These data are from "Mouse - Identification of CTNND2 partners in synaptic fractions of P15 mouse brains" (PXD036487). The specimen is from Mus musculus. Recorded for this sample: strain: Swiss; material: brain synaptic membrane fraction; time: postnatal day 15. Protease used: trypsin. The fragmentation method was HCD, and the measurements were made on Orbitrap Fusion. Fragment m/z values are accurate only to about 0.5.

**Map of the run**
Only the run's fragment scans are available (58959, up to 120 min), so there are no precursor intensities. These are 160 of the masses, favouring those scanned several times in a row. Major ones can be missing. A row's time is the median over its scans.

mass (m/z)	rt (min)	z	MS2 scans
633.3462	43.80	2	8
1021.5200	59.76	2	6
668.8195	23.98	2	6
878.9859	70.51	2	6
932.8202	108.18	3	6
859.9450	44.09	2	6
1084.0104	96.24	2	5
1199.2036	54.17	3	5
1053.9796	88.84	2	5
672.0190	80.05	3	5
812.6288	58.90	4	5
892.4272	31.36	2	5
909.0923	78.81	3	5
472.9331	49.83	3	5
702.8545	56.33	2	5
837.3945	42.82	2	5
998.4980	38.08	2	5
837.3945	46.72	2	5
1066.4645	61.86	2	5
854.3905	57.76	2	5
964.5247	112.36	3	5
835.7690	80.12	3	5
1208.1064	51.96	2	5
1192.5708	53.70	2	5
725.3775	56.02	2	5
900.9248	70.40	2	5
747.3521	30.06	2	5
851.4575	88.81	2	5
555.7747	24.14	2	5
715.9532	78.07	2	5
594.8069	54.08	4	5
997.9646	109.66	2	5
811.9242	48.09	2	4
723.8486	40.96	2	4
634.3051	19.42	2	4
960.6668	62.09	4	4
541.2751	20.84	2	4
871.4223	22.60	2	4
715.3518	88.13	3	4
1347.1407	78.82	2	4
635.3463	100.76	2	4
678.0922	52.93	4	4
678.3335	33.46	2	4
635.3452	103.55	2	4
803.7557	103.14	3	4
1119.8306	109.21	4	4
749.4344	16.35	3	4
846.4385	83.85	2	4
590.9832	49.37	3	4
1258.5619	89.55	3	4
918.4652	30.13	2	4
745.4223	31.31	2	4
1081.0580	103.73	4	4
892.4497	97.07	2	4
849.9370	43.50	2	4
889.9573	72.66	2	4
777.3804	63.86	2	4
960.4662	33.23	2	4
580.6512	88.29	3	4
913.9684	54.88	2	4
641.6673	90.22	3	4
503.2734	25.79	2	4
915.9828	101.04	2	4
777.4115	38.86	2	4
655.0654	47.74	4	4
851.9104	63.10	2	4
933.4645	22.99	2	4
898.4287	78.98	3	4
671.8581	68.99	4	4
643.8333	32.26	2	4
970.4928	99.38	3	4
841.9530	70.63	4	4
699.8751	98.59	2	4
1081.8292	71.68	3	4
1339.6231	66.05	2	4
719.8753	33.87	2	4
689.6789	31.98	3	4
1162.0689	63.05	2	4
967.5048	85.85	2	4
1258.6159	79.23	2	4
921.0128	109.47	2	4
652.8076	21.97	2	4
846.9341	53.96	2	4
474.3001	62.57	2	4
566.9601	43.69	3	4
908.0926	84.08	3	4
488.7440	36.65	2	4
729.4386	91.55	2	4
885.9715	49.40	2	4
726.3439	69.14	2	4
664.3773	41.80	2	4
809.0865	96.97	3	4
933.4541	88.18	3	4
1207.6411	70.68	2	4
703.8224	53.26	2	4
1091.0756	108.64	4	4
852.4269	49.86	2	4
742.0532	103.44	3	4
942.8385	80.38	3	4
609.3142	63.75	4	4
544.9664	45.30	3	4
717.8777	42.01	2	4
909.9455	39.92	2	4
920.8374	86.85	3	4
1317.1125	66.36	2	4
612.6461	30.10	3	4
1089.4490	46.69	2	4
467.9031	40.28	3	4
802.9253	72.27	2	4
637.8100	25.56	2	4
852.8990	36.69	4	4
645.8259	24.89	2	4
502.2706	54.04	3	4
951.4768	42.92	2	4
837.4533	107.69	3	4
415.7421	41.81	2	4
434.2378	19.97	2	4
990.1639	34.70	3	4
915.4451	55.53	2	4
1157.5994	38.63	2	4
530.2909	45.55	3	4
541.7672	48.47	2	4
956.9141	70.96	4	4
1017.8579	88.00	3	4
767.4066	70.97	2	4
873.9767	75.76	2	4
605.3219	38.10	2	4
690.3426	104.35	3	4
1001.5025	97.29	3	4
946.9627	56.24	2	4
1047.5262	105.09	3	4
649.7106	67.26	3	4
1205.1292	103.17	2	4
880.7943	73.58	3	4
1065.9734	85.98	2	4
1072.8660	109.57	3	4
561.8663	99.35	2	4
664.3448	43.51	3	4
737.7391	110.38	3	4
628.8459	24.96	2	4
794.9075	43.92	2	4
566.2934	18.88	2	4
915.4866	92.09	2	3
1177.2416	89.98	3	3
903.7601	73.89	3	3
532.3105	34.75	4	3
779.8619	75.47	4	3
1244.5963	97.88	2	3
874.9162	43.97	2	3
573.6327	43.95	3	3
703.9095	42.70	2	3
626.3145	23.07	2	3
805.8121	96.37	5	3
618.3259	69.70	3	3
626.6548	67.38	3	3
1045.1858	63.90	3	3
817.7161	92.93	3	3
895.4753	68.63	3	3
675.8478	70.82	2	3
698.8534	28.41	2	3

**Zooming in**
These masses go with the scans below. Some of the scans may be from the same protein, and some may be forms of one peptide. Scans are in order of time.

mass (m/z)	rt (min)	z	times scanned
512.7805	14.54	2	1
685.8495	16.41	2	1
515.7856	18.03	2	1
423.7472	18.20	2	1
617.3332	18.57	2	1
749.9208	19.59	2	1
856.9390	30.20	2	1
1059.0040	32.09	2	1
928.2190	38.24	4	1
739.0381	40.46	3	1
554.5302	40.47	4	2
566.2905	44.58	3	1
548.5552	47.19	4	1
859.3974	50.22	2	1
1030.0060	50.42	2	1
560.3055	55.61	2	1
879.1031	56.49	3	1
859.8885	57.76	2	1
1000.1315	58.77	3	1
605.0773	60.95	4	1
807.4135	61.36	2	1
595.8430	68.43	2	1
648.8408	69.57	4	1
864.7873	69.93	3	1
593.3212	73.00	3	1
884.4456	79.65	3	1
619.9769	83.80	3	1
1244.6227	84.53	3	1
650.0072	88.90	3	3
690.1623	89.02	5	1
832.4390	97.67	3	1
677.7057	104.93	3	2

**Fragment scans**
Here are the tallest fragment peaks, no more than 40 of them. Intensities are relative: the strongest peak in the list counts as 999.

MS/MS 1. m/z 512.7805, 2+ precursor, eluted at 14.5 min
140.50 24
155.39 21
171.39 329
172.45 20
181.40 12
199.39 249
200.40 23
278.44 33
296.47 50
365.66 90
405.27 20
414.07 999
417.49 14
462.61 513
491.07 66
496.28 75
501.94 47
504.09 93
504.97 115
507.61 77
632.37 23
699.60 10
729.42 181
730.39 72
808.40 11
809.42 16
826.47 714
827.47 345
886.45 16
Peak identities: 632.37 -> y6, 729.42 -> y7 +P, 365.66 -> y7++, 826.47 -> y8 +P, 414.07 -> y8++, 462.61 -> y9++ +P, 809.42 -> y8-NH3, 504.09 -> parent-H2O++, 730.39 -> y7 13C, 827.47 -> y8 13C
Top hit: TPPPSQGKGR
Posterior probability: 0.99
From: Isoform 4 of Myelin basic protein (Mbp, P04370-4)

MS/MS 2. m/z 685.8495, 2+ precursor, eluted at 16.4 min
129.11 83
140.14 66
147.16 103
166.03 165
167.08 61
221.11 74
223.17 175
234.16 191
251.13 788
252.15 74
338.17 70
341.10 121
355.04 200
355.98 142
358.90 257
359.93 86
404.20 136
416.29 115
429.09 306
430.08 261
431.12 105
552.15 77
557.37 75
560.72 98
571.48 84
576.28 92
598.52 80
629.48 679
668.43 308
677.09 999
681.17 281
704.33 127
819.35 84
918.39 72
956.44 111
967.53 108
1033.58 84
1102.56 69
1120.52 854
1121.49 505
Peak identities: 147.16 -> y1 +K, 404.20 -> y4 +GSI, 576.28 -> y6 +GD, 704.33 -> y7 +K, 819.35 -> y8 +D, 918.39 -> y9 +V, 1033.58 -> y10 +D, 1120.52 -> y11 +S, 560.72 -> y11++, 629.48 -> y12++ +H, 251.13 -> b2 +LH, 338.17 -> b3 +S, 967.53 -> b9, 129.11 -> y1-H2O, 1102.56 -> y11-H2O, 223.17 -> a2, 677.09 -> parent-H2O++, 1121.49 -> y11 13C
Top hit: LHSDVDKGDGSIK
Posterior probability: 0.99
From: Cadherin-7 (Cdh7, Q8BM92)

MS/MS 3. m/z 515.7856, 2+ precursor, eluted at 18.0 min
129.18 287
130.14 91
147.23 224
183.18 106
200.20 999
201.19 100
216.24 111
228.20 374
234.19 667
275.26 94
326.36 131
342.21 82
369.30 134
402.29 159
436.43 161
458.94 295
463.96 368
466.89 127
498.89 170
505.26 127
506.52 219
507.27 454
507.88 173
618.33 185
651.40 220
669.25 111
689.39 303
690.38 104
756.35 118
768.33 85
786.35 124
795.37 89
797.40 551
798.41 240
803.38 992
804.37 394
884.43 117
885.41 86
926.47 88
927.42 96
Peak identities: 147.23 -> y1 +K, 234.19 -> y2 +S, 505.26 -> y4 +RD, 618.33 -> y5 +I, 689.39 -> y6 +A, 803.38 -> y7 +N, 402.29 -> y7++, 458.94 -> y8++ +L, 228.20 -> b2 +NL, 342.21 -> b3 +N, 797.40 -> b7, 884.43 -> b8 +S, 129.18 -> y1-H2O, 200.20 -> a2, 690.38 -> y6 13C, 798.41 -> b7 13C, 804.37 -> y7 13C
Top hit: NLNAIRDSK
Posterior probability: 0.99
From: Cadherin-7 (Cdh7, Q8BM92)

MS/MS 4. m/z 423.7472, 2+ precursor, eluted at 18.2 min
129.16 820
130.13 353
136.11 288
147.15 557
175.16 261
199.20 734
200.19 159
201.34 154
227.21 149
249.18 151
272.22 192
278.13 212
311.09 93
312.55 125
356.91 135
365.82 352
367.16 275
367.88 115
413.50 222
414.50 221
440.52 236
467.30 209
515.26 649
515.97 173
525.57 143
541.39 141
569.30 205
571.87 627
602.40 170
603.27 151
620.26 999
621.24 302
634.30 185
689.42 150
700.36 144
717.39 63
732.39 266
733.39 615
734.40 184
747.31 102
Peak identities: 147.15 -> y1 +K, 278.13 -> y2 +M, 620.26 -> y5 +GRE, 733.39 -> y6 +I, 367.16 -> y6++, 227.21 -> b2 +LI, 569.30 -> b5 +GRE, 700.36 -> b6 +M, 129.16 -> y1-H2O, 199.20 -> a2, 621.24 -> y5 13C, 734.40 -> y6 13C
Top hit: LIGREMK
Posterior probability: 0.98
From: Zinc finger CCHC domain-containing protein 17 (Zcchc17, Q9ESX4)

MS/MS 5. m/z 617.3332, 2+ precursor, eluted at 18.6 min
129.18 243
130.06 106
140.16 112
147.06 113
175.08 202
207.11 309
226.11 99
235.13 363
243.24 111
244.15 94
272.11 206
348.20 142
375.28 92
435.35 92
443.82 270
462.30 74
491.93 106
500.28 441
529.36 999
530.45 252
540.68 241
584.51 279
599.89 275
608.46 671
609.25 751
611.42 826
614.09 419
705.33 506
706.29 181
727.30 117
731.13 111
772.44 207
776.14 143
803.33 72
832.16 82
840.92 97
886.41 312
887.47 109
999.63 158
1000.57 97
Peak identities: 175.08 -> y1 +R, 529.36 -> y4 +PKE, 772.44 -> y6 +KD, 886.41 -> y7 +N, 443.82 -> y7++, 999.63 -> y8 +L, 500.28 -> y8++, 235.13 -> b2 +SF, 348.20 -> b3 +L, 462.30 -> b4 +N, 705.33 -> b6 +KD, 207.11 -> a2, 608.46 -> parent-H2O++, 609.25 -> parent-NH3++, 530.45 -> y4 13C, 706.29 -> b6 13C, 887.47 -> y7 13C, 1000.57 -> y8 13C
Top hit: SFLNKDPKER
Posterior probability: 0.99
From: Protein kinase C iota type (Prkci, Q62074)

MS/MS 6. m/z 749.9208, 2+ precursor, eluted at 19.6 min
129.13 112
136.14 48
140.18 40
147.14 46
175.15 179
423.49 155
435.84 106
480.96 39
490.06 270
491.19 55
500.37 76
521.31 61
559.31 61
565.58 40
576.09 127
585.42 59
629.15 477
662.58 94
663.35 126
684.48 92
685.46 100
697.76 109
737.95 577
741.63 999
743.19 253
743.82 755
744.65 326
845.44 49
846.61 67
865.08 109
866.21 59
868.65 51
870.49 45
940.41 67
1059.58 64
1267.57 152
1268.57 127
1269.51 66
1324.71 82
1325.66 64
Peak identities: 175.15 -> y1 +R, 870.49 -> y7, 435.84 -> y7++, 743.19 -> b6, 1324.71 -> b11, 663.35 -> b11++, 684.48 -> y11-H2O++, 629.15 -> b5 or y10++, 1325.66 -> b11 13C
Top hit: LEKEENRQILAR
Posterior probability: 0.60
Other candidates: AGAEKGRAEEVLLR [0.15]
Different peptides fit this precursor.
From: cAMP-dependent protein kinase type I-beta regulatory subunit (Prkar1b, P12849), if the peptide is right

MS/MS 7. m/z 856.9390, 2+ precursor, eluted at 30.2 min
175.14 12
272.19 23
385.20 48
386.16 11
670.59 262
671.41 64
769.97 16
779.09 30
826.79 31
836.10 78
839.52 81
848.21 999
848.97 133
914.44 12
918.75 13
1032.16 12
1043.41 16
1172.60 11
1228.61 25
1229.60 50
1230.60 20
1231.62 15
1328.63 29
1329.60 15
Peak identities: 175.14 -> y1 +R, 914.44 -> y7, 1328.63 -> y10 +REE, 779.09 -> y12++ +LD, 385.20 -> b3 +RLD, 670.59 -> b5 +RE, 848.21 -> parent-H2O++, 386.16 -> b3 13C, 671.41 -> b5 13C, 1329.60 -> y10 13C
Top hit: RLDREEQAYYTLR
Posterior probability: 0.99
From: Cadherin-7 (Cdh7, Q8BM92)

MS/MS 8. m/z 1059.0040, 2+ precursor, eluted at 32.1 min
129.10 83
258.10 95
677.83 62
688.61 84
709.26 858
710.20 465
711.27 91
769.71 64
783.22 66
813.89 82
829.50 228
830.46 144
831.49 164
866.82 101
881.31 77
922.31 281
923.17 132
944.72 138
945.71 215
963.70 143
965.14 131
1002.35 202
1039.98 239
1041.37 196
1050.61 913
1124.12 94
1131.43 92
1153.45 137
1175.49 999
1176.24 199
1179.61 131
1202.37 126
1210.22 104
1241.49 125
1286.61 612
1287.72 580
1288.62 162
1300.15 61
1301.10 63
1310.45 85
Peak identities: nothing assigned
Top hit: no peptide assigned

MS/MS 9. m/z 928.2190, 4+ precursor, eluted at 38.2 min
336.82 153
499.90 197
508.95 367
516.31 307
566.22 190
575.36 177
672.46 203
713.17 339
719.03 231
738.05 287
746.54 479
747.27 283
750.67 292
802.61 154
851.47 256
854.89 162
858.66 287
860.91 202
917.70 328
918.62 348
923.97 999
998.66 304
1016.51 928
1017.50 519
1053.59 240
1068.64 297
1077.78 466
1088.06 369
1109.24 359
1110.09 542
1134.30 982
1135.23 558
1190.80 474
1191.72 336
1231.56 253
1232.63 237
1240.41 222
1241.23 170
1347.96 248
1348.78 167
Peak identities: 516.31 -> y5, 1016.51 -> y10, 508.95 -> y10++, 1231.56 -> y12 +TN, 851.47 -> b8, 575.36 -> b11++ +PSN, 1077.78 -> b21++, 719.03 -> b21+++, 1134.30 -> b22++ +L, 1190.80 -> b23++ +I, 1240.41 -> b24++ +V, 860.91 -> b25+++ +T, 1347.96 -> b26++ +N, 1068.64 -> b21-H2O++, 923.97 -> parent-H2O++++, 1017.50 -> y10 13C
Top hit: RTPNNPGNPSNPGPPKTPENSLIVTNPSSTQPNSAK
Posterior probability: 0.90
From: Voltage-dependent P/Q-type calcium channel subunit alpha-1A (Cacna1a, P97445)

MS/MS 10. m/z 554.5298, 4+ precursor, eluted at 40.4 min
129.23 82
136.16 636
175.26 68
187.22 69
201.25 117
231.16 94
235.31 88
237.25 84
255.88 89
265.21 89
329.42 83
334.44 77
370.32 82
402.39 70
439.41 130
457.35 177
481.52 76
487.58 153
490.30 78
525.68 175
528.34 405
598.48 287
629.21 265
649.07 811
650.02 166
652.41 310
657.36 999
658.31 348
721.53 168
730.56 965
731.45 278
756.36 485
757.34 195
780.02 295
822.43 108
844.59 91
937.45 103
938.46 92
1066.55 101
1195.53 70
Peak identities: 402.39 -> y3 +VRK, 652.41 -> y5 +SY, 822.43 -> y7 +AV, 937.45 -> y8 +D, 1066.55 -> y9 +E, 1195.53 -> y10 +E, 598.48 -> y10++, 649.07 -> y11++ +T, 730.56 -> y12++ +Y, 487.58 -> y12+++, 780.02 -> y13++ +V, 844.59 -> y14++ +E, 370.32 -> b4, 457.35 -> b5 +S, 528.34 -> b6 +A, 657.36 -> b7 +E, 329.42 -> b7++, 756.36 -> b8 +V, 721.53 -> y12-H2O++, 136.16 -> imm. Y, 658.31 -> b7 13C, 757.34 -> b8 13C
Top hit: RGGVSAEVYTEEDAVSYVRK
Posterior probability: 0.99
From: cAMP-dependent protein kinase type I-beta regulatory subunit (Prkar1b, P12849)

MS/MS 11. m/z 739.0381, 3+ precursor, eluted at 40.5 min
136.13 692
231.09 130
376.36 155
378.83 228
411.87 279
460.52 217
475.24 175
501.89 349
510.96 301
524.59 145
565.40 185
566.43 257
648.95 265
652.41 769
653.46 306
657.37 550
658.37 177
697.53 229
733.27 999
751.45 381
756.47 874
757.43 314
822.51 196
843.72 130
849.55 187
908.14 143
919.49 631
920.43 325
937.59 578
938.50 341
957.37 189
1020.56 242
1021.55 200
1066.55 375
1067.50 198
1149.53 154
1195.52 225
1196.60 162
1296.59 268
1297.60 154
Same neutral mass as scan 10, at another charge and at about the same time. Shared peaks include that scan's b7, b8, y5, y7, y8, y9, y10 and y11++.
Peak identities: 565.40 -> y4, 652.41 -> y5 +S, 751.45 -> y6 +V, 376.36 -> y6++, 822.51 -> y7 +A, 411.87 -> y7++, 937.59 -> y8 +D, 1066.55 -> y9 +E, 1195.52 -> y10 +E, 1296.59 -> y11 +T, 648.95 -> y11++, 657.37 -> b7, 756.47 -> b8 +V, 378.83 -> b8++, 919.49 -> b9 +Y, 460.52 -> b9++, 1020.56 -> b10 +T, 510.96 -> b10++, 1149.53 -> b11 +E, 697.53 -> b13++ +ED, 957.37 -> b18++, 501.89 -> b10-H2O++, 566.43 -> b11-H2O++, 136.13 -> imm. Y, 653.46 -> y5 13C, 658.37 -> b7 13C, 757.43 -> b8 13C, 920.43 -> b9 13C, 938.50 -> y8 13C, 1021.55 -> b10 13C, 1067.50 -> y9 13C, 1196.60 -> y10 13C, 1297.60 -> y11 13C
Top hit: RGGVSAEVYTEEDAVSYVRK
Posterior probability: 0.99
From: cAMP-dependent protein kinase type I-beta regulatory subunit (Prkar1b, P12849)

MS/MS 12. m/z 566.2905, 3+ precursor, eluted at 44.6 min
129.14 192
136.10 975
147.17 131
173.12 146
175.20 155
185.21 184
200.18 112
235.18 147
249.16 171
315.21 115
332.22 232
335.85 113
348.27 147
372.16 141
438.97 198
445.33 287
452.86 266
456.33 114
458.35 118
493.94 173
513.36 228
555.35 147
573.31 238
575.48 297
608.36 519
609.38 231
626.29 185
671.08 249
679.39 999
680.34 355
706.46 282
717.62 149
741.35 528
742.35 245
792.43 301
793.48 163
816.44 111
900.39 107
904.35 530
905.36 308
Peak identities: nothing assigned
Top hit: unidentified

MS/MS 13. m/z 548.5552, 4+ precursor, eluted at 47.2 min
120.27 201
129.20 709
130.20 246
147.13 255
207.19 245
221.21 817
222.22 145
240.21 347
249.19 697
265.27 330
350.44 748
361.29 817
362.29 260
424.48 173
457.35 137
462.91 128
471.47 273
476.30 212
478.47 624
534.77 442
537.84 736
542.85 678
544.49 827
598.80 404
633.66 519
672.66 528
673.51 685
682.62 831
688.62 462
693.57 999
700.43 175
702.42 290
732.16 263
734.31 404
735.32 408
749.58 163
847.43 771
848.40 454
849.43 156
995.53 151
Peak identities: 147.13 -> y1 +K, 735.32 -> y6, 995.53 -> y8 +FL, 732.16 -> y12++, 265.27 -> b4++, 478.47 -> b8++, 534.77 -> b9++ +I, 598.80 -> b10++ +Q, 672.66 -> b11++ +F, 633.66 -> b16+++, 682.62 -> b17+++ +F, 120.27 -> imm. F
Top hit: TRRDVTPEIQFLSRPTFK
Posterior probability: 0.99
From: Cadherin-7 (Cdh7, Q8BM92)

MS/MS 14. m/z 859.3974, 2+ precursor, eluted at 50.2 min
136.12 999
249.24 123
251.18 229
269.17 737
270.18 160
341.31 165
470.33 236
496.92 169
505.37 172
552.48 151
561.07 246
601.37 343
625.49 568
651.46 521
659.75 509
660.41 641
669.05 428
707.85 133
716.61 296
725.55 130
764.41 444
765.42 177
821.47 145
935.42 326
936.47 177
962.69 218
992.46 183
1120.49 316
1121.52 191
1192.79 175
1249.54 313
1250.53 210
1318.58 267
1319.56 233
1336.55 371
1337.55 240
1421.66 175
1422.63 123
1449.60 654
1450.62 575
Peak identities: 269.17 -> y2 +YS, 270.18 -> b2 +RL, 341.31 -> b3 +A, 470.33 -> b4 +E, 601.37 -> b5 +M, 764.41 -> b6 +Y, 821.47 -> b7 +G, 935.42 -> b8 +N, 992.46 -> b9 +G, 496.92 -> b9++, 1120.49 -> b10 +Q, 1249.54 -> b11 +E, 625.49 -> b11++, 1336.55 -> b12 +S, 669.05 -> b12++, 1449.60 -> b13 +L, 725.55 -> b13++, 251.18 -> y2-H2O, 1318.58 -> b12-H2O, 1421.66 -> a13, 136.12 -> imm. Y, 765.42 -> b6 13C, 936.47 -> b8 13C, 1121.52 -> b10 13C, 1250.53 -> b11 13C, 1337.55 -> b12 13C, 1450.62 -> b13 13C
Top hit: RLAEMYGNGQESLYS
Posterior probability: 0.99
From: Cadherin-7 (Cdh7, Q8BM92)

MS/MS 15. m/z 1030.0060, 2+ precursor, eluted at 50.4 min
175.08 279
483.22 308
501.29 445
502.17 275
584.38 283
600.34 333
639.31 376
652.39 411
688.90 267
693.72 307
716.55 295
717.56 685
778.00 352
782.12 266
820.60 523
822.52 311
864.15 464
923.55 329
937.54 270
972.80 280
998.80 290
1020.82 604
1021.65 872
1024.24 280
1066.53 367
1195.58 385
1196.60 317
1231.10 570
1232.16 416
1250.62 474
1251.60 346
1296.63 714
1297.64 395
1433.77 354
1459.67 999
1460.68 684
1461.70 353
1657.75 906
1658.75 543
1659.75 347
Relative to scan 10, the neutral mass is about 156.09 Da lighter. Shared peaks include scan 10's y5, y7, y8, y9 and y10. Moved by the same mass: scan 10's b7 to 501.29 (b6 here), b8 to 600.34 (b7 here).
Peak identities: 652.39 -> y5, 822.52 -> y7 +AV, 937.54 -> y8 +D, 1066.53 -> y9 +E, 1195.58 -> y10 +E, 1296.63 -> y11 +T, 1459.67 -> y12 +Y, 923.55 -> y16++, 972.80 -> y17++ +V, 501.29 -> b6, 600.34 -> b7 +V, 1657.75 -> b16, 483.22 -> b6-H2O, 1020.82 -> parent-H2O++, 1196.60 -> y10 13C, 1297.64 -> y11 13C, 1460.68 -> y12 13C, 1658.75 -> b16 13C
Top hit: GGVSAEVYTEEDAVSYVRK
Posterior probability: 0.99
From: cAMP-dependent protein kinase type I-beta regulatory subunit (Prkar1b, P12849)

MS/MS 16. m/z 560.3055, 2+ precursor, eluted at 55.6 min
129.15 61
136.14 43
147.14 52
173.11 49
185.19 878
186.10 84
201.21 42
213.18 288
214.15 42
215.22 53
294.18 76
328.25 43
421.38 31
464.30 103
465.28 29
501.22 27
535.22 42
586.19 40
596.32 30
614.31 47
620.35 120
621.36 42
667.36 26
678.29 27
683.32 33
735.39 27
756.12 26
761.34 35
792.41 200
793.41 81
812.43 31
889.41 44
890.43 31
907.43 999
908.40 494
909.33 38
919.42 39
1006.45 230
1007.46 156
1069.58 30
Peak identities: 147.14 -> y1 +K, 294.18 -> y2 +F, 464.30 -> y4 +GI, 620.35 -> y6 +GV, 735.39 -> y7 +D, 792.41 -> y8 +G, 907.43 -> y9 +D, 1006.45 -> y10 +V, 213.18 -> b2 +IV, 328.25 -> b3 +D, 129.15 -> y1-H2O, 889.41 -> y9-H2O, 185.19 -> a2, 465.28 -> y4 13C, 621.36 -> y6 13C, 793.41 -> y8 13C, 908.40 -> y9 13C, 1007.46 -> y10 13C
Top hit: IVDGDGVGIFK
Posterior probability: 0.99
From: a variant or close relative of Cadherin-7 (Cdh7, Q8BM92)

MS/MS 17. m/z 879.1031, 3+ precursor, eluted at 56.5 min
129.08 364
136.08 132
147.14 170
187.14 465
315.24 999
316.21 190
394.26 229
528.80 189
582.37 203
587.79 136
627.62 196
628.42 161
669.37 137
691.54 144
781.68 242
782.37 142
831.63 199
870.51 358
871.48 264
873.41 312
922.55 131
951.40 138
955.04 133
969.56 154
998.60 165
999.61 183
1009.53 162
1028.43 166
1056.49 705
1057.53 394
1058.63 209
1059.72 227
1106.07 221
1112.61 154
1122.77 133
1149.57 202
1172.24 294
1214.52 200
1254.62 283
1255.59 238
Peak identities: 147.14 -> y1 +K, 315.24 -> y3 +PA, 582.37 -> y6 +PAV, 669.37 -> y7 +S, 969.56 -> y9 +NW, 1254.62 -> y12 +PST, 394.26 -> b4, 999.61 -> b10, 1214.52 -> b12 +SQ, 691.54 -> b13++ +S[+79.9663], 129.08 -> y1-H2O, 873.41 -> parent-H2O+++, 1255.59 -> y12 13C
Top hit: KPPAPPSPVQSQS[+79.9663]PSTNWSPAVPAK
Posterior probability: 0.70
Other candidates: KPPAPPSPVQS[+79.9663]QSPSTNWSPAVPAK [0.10]; KPPAPPS[+79.9663]PVQSQSPSTNWSPAVPAK [0.05]
The site of the modification is ambiguous.
From: Serine/arginine repetitive matrix protein 1 (Srrm1, Q52KI8)

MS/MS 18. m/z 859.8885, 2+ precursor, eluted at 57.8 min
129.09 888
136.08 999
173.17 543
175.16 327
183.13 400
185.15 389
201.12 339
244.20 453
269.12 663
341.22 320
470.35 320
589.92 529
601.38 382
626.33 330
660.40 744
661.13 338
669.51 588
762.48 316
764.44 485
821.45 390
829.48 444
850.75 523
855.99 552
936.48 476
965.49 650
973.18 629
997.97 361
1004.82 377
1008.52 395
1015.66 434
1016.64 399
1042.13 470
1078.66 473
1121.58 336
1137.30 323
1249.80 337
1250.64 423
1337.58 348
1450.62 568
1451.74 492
Compared with scan 14, the neutral mass is about 0.98 Da heavier. The peaks in common include that scan's b3, b4, b5, b6, b7, b12++ and y2.
Peak identities: 269.12 -> y2 +YS, 341.22 -> b3 +RLA, 470.35 -> b4 +E, 601.38 -> b5 +M, 764.44 -> b6 +Y, 821.45 -> b7 +G, 936.48 -> b8 +N[+0.9840], 1121.58 -> b10 +GQ, 1250.64 -> b11 +E, 1337.58 -> b12 +S, 669.51 -> b12++, 1450.62 -> b13 +L, 129.09 -> a1, 850.75 -> parent-H2O++, 136.08 -> imm. Y, 1451.74 -> b13 13C
Top hit: RLAEMYGN[+0.9840]GQESLYS
Posterior probability: 0.95
From: Cadherin-7 (Cdh7, Q8BM92)

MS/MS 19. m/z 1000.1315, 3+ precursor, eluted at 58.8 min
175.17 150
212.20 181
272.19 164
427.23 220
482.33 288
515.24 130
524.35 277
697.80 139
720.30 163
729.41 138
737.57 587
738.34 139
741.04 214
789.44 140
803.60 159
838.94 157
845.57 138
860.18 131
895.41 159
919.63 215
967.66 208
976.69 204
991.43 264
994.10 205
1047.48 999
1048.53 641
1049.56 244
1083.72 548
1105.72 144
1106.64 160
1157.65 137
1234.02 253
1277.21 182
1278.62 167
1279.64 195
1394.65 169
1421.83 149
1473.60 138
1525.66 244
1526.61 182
Peak identities: 175.17 -> y1 +R, 1047.48 -> y9, 524.35 -> y9++, 1473.60 -> y13, 737.57 -> y13++, 1234.02 -> y22++, 1277.21 -> y23++ +S, 1279.64 -> b12, 1394.65 -> b13 +D, 697.80 -> b13++, 1525.66 -> b14 +M, 976.69 -> b18++, 1157.65 -> y10-H2O, 515.24 -> b5-H2O, 967.66 -> b18-H2O++, 860.18 -> b16-H2O++ or y15++, 994.10 -> parent-H2O+++, 1048.53 -> y9 13C, 1526.61 -> b14 13C
Top hit: TGTWSPERGPPIDMPNSQPNSQSVEMR
Posterior probability: 0.90
From: Voltage-dependent P/Q-type calcium channel subunit alpha-1A (Cacna1a, P97445)

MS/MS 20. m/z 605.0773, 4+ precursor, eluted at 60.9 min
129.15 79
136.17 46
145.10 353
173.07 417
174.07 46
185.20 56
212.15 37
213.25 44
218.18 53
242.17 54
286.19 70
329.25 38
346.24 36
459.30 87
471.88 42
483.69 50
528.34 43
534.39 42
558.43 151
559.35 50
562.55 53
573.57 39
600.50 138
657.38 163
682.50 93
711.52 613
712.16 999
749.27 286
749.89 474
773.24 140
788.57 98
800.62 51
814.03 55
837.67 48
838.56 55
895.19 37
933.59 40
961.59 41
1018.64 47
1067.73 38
Peak identities: 218.18 -> y2 +AK, 346.24 -> y3 +Q, 459.30 -> y4 +I, 558.43 -> y5 +V, 711.52 -> y18+++, 749.27 -> y19+++ +L, 773.24 -> y20+++ +A, 173.07 -> b2 +TA, 286.19 -> b3 +L, 129.15 -> y1-H2O, 329.25 -> y3-NH3, 145.10 -> a2, 600.50 -> parent-H2O++++, 136.17 -> imm. Y, 559.35 -> y5 13C
Top hit: TALPNMDREAKDQYLLVIQAK
Posterior probability: 0.90
From: Cadherin-7 (Cdh7, Q8BM92)

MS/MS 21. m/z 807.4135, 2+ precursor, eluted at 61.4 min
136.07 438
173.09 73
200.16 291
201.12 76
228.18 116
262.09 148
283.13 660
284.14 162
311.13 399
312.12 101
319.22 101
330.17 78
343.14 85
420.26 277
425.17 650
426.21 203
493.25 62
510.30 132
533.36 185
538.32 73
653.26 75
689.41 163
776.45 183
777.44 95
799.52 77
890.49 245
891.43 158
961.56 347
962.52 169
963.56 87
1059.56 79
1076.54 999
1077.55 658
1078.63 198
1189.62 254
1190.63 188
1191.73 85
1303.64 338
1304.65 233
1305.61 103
Peak identities: 319.22 -> y3 +TAK, 420.26 -> y4 +T, 533.36 -> y5 +I, 689.41 -> y7 +GV, 776.45 -> y8 +S, 890.49 -> y9 +N, 961.56 -> y10 +A, 1076.54 -> y11 +D, 1189.62 -> y12 +I, 1303.64 -> y13 +N, 311.13 -> b2 +YF, 425.17 -> b3 +N, 538.32 -> b4 +I, 653.26 -> b5 +D, 200.16 -> y2-H2O, 1059.56 -> y11-NH3, 283.13 -> a2, 510.30 -> a4, 426.21 -> b3 13C, 777.44 -> y8 13C, 891.43 -> y9 13C, 962.52 -> y10 13C, 1077.55 -> y11 13C, 1190.63 -> y12 13C, 1304.65 -> y13 13C
Top hit: YFNIDANSGVITTAK
Posterior probability: 0.99
From: Cadherin-7 (Cdh7, Q8BM92)

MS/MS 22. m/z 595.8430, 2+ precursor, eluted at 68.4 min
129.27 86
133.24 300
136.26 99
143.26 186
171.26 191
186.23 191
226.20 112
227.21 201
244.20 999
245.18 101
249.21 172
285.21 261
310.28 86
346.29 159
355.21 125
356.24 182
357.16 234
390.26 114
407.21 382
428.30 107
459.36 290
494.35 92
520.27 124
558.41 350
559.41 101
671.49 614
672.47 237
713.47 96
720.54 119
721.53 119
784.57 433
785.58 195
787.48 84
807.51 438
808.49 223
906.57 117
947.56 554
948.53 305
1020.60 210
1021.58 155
Compared with scan 20, this peptide measures about 1226.61 Da lighter. The peaks in common include scan 20's y3, y4 and y5.
Peak identities: 346.29 -> y3 +QAK, 459.36 -> y4 +I, 558.41 -> y5 +V, 671.49 -> y6 +L, 784.57 -> y7 +L, 947.56 -> y8 +Y, 244.20 -> b2 +DQ, 407.21 -> b3 +Y, 520.27 -> b4 +L, 226.20 -> b2-H2O, 227.21 -> b2-NH3, 390.26 -> b3-NH3, 136.26 -> imm. Y, 559.41 -> y5 13C, 672.47 -> y6 13C, 785.58 -> y7 13C, 948.53 -> y8 13C
Top hit: DQYLLVIQAK
Posterior probability: 0.99
From: Cadherin-7 (Cdh7, Q8BM92)

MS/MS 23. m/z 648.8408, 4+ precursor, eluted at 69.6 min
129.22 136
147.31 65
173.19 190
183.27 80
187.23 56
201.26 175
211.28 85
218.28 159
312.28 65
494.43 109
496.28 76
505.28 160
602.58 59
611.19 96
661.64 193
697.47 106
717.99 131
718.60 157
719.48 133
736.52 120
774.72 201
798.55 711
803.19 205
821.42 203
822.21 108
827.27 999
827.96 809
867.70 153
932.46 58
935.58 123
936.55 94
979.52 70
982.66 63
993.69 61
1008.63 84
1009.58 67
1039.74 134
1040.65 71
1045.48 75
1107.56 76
Peak identities: 147.31 -> y1 +K, 218.28 -> y2 +A, 494.43 -> y4 +FE, 979.52 -> y8, 1107.56 -> y9 +Q, 611.19 -> y10++ +I, 661.64 -> y11++ +T, 717.99 -> y12++ +I, 803.19 -> y14++ +GI, 867.70 -> y15++ +E, 1039.74 -> y18++ +DTQ, 736.52 -> y19+++ +K, 827.27 -> y22+++ +SAD, 201.26 -> b2 +IS, 1045.48 -> b10, 129.22 -> y1-H2O, 183.27 -> b2-H2O, 173.19 -> a2, 774.72 -> y13++ or y20+++, 798.55 -> y21+++ or b15-H2O++
Top hit: ISADKDTQEGIITIQKELDFEAK
Posterior probability: 0.99
From: Cadherin-7 (Cdh7, Q8BM92)

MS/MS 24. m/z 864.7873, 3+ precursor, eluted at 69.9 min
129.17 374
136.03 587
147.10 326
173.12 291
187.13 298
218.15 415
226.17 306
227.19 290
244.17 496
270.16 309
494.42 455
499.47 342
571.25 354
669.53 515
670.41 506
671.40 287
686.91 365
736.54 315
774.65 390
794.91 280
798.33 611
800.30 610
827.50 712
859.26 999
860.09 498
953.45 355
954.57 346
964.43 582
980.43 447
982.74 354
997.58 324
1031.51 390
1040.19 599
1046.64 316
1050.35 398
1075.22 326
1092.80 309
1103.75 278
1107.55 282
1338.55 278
Same neutral mass as scan 23, in a different charge state and at about the same time. The peaks in common include scan 23's y1, y2, y4 and y9.
Peak identities: 147.10 -> y1 +K, 218.15 -> y2 +A, 494.42 -> y4 +FE, 1107.55 -> y9, 1103.75 -> y19++, 686.91 -> b13++, 1050.35 -> b19++, 129.17 -> y1-H2O, 794.91 -> y14-NH3++, 173.12 -> a2, 244.17 -> a3, 774.65 -> y13++ or y20+++, 798.33 -> y21+++ or b15-H2O++
Top hit: ISADKDTQEGIITIQKELDFEAK
Posterior probability: 0.90
From: Cadherin-7 (Cdh7, Q8BM92)

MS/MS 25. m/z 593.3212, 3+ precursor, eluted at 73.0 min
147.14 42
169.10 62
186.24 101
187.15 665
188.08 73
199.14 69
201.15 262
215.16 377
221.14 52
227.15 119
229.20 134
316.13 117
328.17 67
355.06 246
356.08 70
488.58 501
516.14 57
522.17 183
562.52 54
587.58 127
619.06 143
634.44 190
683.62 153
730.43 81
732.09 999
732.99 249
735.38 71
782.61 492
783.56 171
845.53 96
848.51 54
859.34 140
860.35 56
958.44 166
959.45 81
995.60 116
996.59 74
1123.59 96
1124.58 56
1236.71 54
Compared with scan 13, this peptide measures about 413.25 Da lighter. Shared peaks include scan 13's y1, y6, y8 and y12++. Moved by the same mass, divided by the ion's charge: scan 13's b9++ to 328.17 (b6++ here).
Peak identities: 147.14 -> y1 +K, 735.38 -> y6, 848.51 -> y7 +L, 995.60 -> y8 +F, 1123.59 -> y9 +Q, 562.52 -> y9++, 1236.71 -> y10 +I, 619.06 -> y10++, 732.09 -> y12++ +PE, 488.58 -> y12+++, 782.61 -> y13++ +T, 215.16 -> b2 +DV, 316.13 -> b3 +T, 328.17 -> b6++ +PEI, 187.15 -> a2, 522.17 -> y13+++ or b9++, 683.62 -> y11++ or b12-H2O++, 587.58 -> parent-H2O+++, 996.59 -> y8 13C, 1124.58 -> y9 13C
Top hit: DVTPEIQFLSRPTFK
Posterior probability: 0.99
From: Cadherin-7 (Cdh7, Q8BM92)

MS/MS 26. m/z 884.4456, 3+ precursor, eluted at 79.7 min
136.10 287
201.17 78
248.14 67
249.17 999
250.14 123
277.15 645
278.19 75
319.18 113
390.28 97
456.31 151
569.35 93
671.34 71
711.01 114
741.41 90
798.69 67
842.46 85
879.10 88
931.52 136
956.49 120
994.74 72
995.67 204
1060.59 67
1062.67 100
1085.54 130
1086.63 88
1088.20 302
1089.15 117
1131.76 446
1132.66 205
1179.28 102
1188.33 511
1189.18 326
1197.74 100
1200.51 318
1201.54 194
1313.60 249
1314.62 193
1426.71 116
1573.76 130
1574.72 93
Peak identities: 248.14 -> y2 +TK, 319.18 -> y3 +A, 456.31 -> y4 +H, 569.35 -> y5 +I, 741.41 -> y7 +GD, 842.46 -> y8 +T, 956.49 -> y9 +N, 1085.54 -> y10 +E, 1200.51 -> y11 +D, 1313.60 -> y12 +I, 1426.71 -> y13 +I, 1573.76 -> y14 +F, 1088.20 -> y21++, 1131.76 -> y22++ +S, 1188.33 -> y23++ +L, 277.15 -> b2 +YI, 390.28 -> b3 +L, 1179.28 -> y23-H2O++, 1060.59 -> b11-H2O, 249.17 -> a2, 136.10 -> imm. Y, 1086.63 -> y10 13C, 1201.54 -> y11 13C, 1314.62 -> y12 13C, 1574.72 -> y14 13C
Top hit: YILSGEGASSIFIIDENTGDIHATK
Posterior probability: 0.99
From: Cadherin-7 (Cdh7, Q8BM92)

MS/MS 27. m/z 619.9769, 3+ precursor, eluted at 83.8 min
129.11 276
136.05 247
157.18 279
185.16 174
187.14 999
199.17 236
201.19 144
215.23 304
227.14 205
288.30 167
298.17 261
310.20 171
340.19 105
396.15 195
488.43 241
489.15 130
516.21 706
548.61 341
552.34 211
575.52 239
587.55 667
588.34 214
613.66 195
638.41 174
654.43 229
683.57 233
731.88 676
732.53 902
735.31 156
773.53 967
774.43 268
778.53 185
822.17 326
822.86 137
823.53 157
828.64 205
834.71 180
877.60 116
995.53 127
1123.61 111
Relative to scan 25, this peptide measures about 79.97 Da heavier. The peaks in common include scan 25's b2, y8, y12++ and y12+++. Moved by the same mass, divided by the ion's charge: that scan's b3 to 396.15, y13++ to 822.17.
Peak identities: 995.53 -> y8, 731.88 -> y12++, 488.43 -> y12+++, 822.17 -> y13++ +T[+79.9663], 548.61 -> y13+++, 215.23 -> b2 +DV, 396.15 -> b3 +T[+79.9663], 732.53 -> b12++, 129.11 -> y1-H2O, 773.53 -> y13-H3PO4++, 516.21 -> y13-H3PO4+++, 298.17 -> b3-H3PO4, 187.14 -> a2, 683.57 -> y11++ or b12-H3PO4++, 735.31 -> b6 or y6, 1123.61 -> y9 or b9, 587.55 -> parent-H3PO4+++
Top hit: DVT[+79.9663]PEIQFLSRPTFK
Posterior probability: 0.99
From: Cadherin-7 (Cdh7, Q8BM92)

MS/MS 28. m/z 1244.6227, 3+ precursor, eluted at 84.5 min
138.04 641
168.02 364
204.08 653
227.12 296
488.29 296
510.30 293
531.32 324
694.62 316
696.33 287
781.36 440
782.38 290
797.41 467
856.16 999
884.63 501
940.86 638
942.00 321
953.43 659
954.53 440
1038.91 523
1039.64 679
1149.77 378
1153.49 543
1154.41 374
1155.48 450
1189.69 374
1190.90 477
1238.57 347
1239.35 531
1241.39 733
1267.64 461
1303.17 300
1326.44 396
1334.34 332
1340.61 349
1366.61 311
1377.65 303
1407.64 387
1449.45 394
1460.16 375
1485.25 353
Peak identities: 138.04 -> y2++ +QK, 531.32 -> y4 +QQ, 781.36 -> y6 +SY, 953.43 -> y8 +TA, 1153.49 -> y10 +SI, 1267.64 -> y11 +N, 884.63 -> y17++, 940.86 -> y18++ +L, 1038.91 -> y20++ +PV, 510.30 -> b5, 696.33 -> b6 +W, 797.41 -> b7 +T, 1238.57 -> parent-H2O+++, 954.53 -> y8 13C, 1154.41 -> y10 13C
Top hit: AVPEIWTPAGQQSSTTPVLGPSSTANSITASYQQQK via the M+1 peak
Posterior probability: 0.75
Other candidates: AVPEIWTPAGQ[+0.9840]QSSTTPVLGPSSTANSITASYQQQK [0.05]; AVPEIWTPAGQQ[+0.9840]SSTTPVLGPSSTANSITASYQQQK [0.05]
From: Elongator complex protein 1 (Elp1, Q7TT37)

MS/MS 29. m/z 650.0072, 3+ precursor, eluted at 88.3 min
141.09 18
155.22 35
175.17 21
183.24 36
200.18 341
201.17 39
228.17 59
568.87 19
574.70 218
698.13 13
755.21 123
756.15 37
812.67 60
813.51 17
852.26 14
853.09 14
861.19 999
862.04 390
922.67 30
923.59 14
Peak identities: 175.17 -> y1 +R, 755.21 -> y11++, 812.67 -> y12++ +D, 861.19 -> y13++ +P, 574.70 -> y13+++, 228.17 -> b2 +NI, 200.18 -> a2
Top hit: NIPDNVIFREFIWER
Posterior probability: 0.90
From: Cadherin-7 (Cdh7, Q8BM92)

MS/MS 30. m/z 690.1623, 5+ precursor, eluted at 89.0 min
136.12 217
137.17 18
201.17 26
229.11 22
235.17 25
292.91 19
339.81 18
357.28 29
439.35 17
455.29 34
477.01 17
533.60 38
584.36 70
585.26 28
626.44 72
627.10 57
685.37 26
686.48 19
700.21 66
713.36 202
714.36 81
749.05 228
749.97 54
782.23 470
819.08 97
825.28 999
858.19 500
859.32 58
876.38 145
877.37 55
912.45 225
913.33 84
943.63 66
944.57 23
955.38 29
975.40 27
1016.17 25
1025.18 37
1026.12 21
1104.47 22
Peak identities: 533.60 -> y9++, 626.44 -> y11++ +GE, 749.05 -> y20+++, 782.23 -> y21+++ +V, 825.28 -> y22+++ +E, 858.19 -> y23+++ +V, 912.45 -> y24+++ +Y, 955.38 -> y25+++ +E, 455.29 -> b4, 584.36 -> b5 +E, 713.36 -> b6 +E, 357.28 -> b6++, 876.38 -> b7 +Y, 975.40 -> b8 +V, 1104.47 -> b9 +E, 943.63 -> b17++, 1025.18 -> b18++ +Y, 819.08 -> y22-H2O+++, 685.37 -> a6, 136.12 -> imm. Y, 585.26 -> b5 13C, 714.36 -> b6 13C, 877.37 -> b7 13C
Top hit: RSPNEEYVEVGRLGPSDYFGEIALLLNRPR
Posterior probability: 0.90
From: cAMP-dependent protein kinase type I-beta regulatory subunit (Prkar1b, P12849)

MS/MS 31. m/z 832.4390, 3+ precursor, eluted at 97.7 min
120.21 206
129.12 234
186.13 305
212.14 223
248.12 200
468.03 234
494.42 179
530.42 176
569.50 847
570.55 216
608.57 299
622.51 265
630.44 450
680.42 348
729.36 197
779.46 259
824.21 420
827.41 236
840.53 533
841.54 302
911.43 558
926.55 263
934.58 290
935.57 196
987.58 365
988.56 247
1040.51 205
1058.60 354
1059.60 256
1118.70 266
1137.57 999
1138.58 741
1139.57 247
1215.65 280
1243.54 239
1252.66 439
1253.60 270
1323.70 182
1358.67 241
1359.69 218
Peak identities: nothing assigned
Top hit: unidentified

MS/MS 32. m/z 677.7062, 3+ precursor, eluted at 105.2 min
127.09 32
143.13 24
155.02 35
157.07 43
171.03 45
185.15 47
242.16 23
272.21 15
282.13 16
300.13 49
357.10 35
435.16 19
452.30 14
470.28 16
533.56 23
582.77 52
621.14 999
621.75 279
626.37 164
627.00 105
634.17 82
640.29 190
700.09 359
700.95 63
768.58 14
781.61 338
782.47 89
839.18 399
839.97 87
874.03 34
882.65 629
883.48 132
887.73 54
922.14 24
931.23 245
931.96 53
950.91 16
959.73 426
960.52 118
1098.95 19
Peak identities: 272.21 -> y2 +PR, 768.58 -> y6, 533.56 -> y9++ +IAL, 626.37 -> y11++ +GE, 700.09 -> y12++ +F, 781.61 -> y13++ +Y, 839.18 -> y14++ +D, 882.65 -> y15++ +S, 931.23 -> y16++ +P, 621.14 -> y16+++, 959.73 -> y17++ +G, 640.29 -> y17+++, 171.03 -> b2 +LG, 470.28 -> b5 +PSD, 157.07 -> y1-H2O, 922.14 -> y16-H2O++, 634.17 -> y17-H2O+++, 143.13 -> a2
Top hit: LGPSDYFGEIALLLNRPR
Posterior probability: 0.99
From: cAMP-dependent protein kinase type I-beta regulatory subunit (Prkar1b, P12849)

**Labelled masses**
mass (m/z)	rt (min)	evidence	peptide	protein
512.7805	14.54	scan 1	TPPPSQGKGR	Mbp
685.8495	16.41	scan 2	LHSDVDKGDGSIK	Cdh7
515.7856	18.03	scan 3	NLNAIRDSK	Cdh7
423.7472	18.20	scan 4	LIGREMK	Zcchc17
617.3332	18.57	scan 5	SFLNKDPKER	Prkci
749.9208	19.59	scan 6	LEKEENRQILAR (uncertain)	Prkar1b, if the peptide is right
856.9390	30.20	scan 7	RLDREEQAYYTLR	Cdh7
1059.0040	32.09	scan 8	unassigned	-
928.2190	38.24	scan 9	RTPNNPGNPSNPGPPKTPENSLIVTNPSSTQPNSAK	Cacna1a
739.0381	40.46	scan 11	RGGVSAEVYTEEDAVSYVRK	Prkar1b
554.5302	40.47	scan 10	RGGVSAEVYTEEDAVSYVRK	Prkar1b
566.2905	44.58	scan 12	unassigned	-
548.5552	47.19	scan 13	TRRDVTPEIQFLSRPTFK	Cdh7
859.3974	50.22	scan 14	RLAEMYGNGQESLYS	Cdh7
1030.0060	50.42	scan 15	GGVSAEVYTEEDAVSYVRK	Prkar1b
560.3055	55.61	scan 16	IVDGDGVGIFK	a variant or close relative of Cdh7
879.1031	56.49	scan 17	KPPAPPSPVQSQS[+79.9663]PSTNWSPAVPAK (site uncertain)	Srrm1
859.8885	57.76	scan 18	RLAEMYGN[+0.9840]GQESLYS	Cdh7
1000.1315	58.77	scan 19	TGTWSPERGPPIDMPNSQPNSQSVEMR	Cacna1a
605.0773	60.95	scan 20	TALPNMDREAKDQYLLVIQAK	Cdh7
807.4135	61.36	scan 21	YFNIDANSGVITTAK	Cdh7
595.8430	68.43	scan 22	DQYLLVIQAK	Cdh7
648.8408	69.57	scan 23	ISADKDTQEGIITIQKELDFEAK	Cdh7
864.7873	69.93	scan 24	ISADKDTQEGIITIQKELDFEAK	Cdh7
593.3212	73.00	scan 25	DVTPEIQFLSRPTFK	Cdh7
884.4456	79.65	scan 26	YILSGEGASSIFIIDENTGDIHATK	Cdh7
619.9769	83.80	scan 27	DVT[+79.9663]PEIQFLSRPTFK	Cdh7
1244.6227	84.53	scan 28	AVPEIWTPAGQQSSTTPVLGPSSTANSITASYQQQK via the M+1 peak (modification uncertain)	Elp1
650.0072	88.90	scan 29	NIPDNVIFREFIWER	Cdh7
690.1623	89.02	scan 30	RSPNEEYVEVGRLGPSDYFGEIALLLNRPR	Prkar1b
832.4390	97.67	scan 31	unassigned	-
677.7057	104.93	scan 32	LGPSDYFGEIALLLNRPR	Prkar1b

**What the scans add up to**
- Scans 2, 3, 7, 13, 14, 16, 18, 20, 21, 22, 23, 24, 25, 26, 27 and 29: 13 peptides of Cadherin-7 (Cdh7, Q8BM92) or of its close relatives.
- Scans 9 and 19: 2 peptides of Voltage-dependent P/Q-type calcium channel subunit alpha-1A (Cacna1a, P97445). These scans cover residues 1076-1111 and 1994-2020 of its 2368 residues.
- Scans 10, 11, 15, 30 and 32: 4 peptides of cAMP-dependent protein kinase type I-beta regulatory subunit (Prkar1b, P12849). These scans cover residues 97-116 and 306-335 of its 381 residues. Scan 6 may belong here too.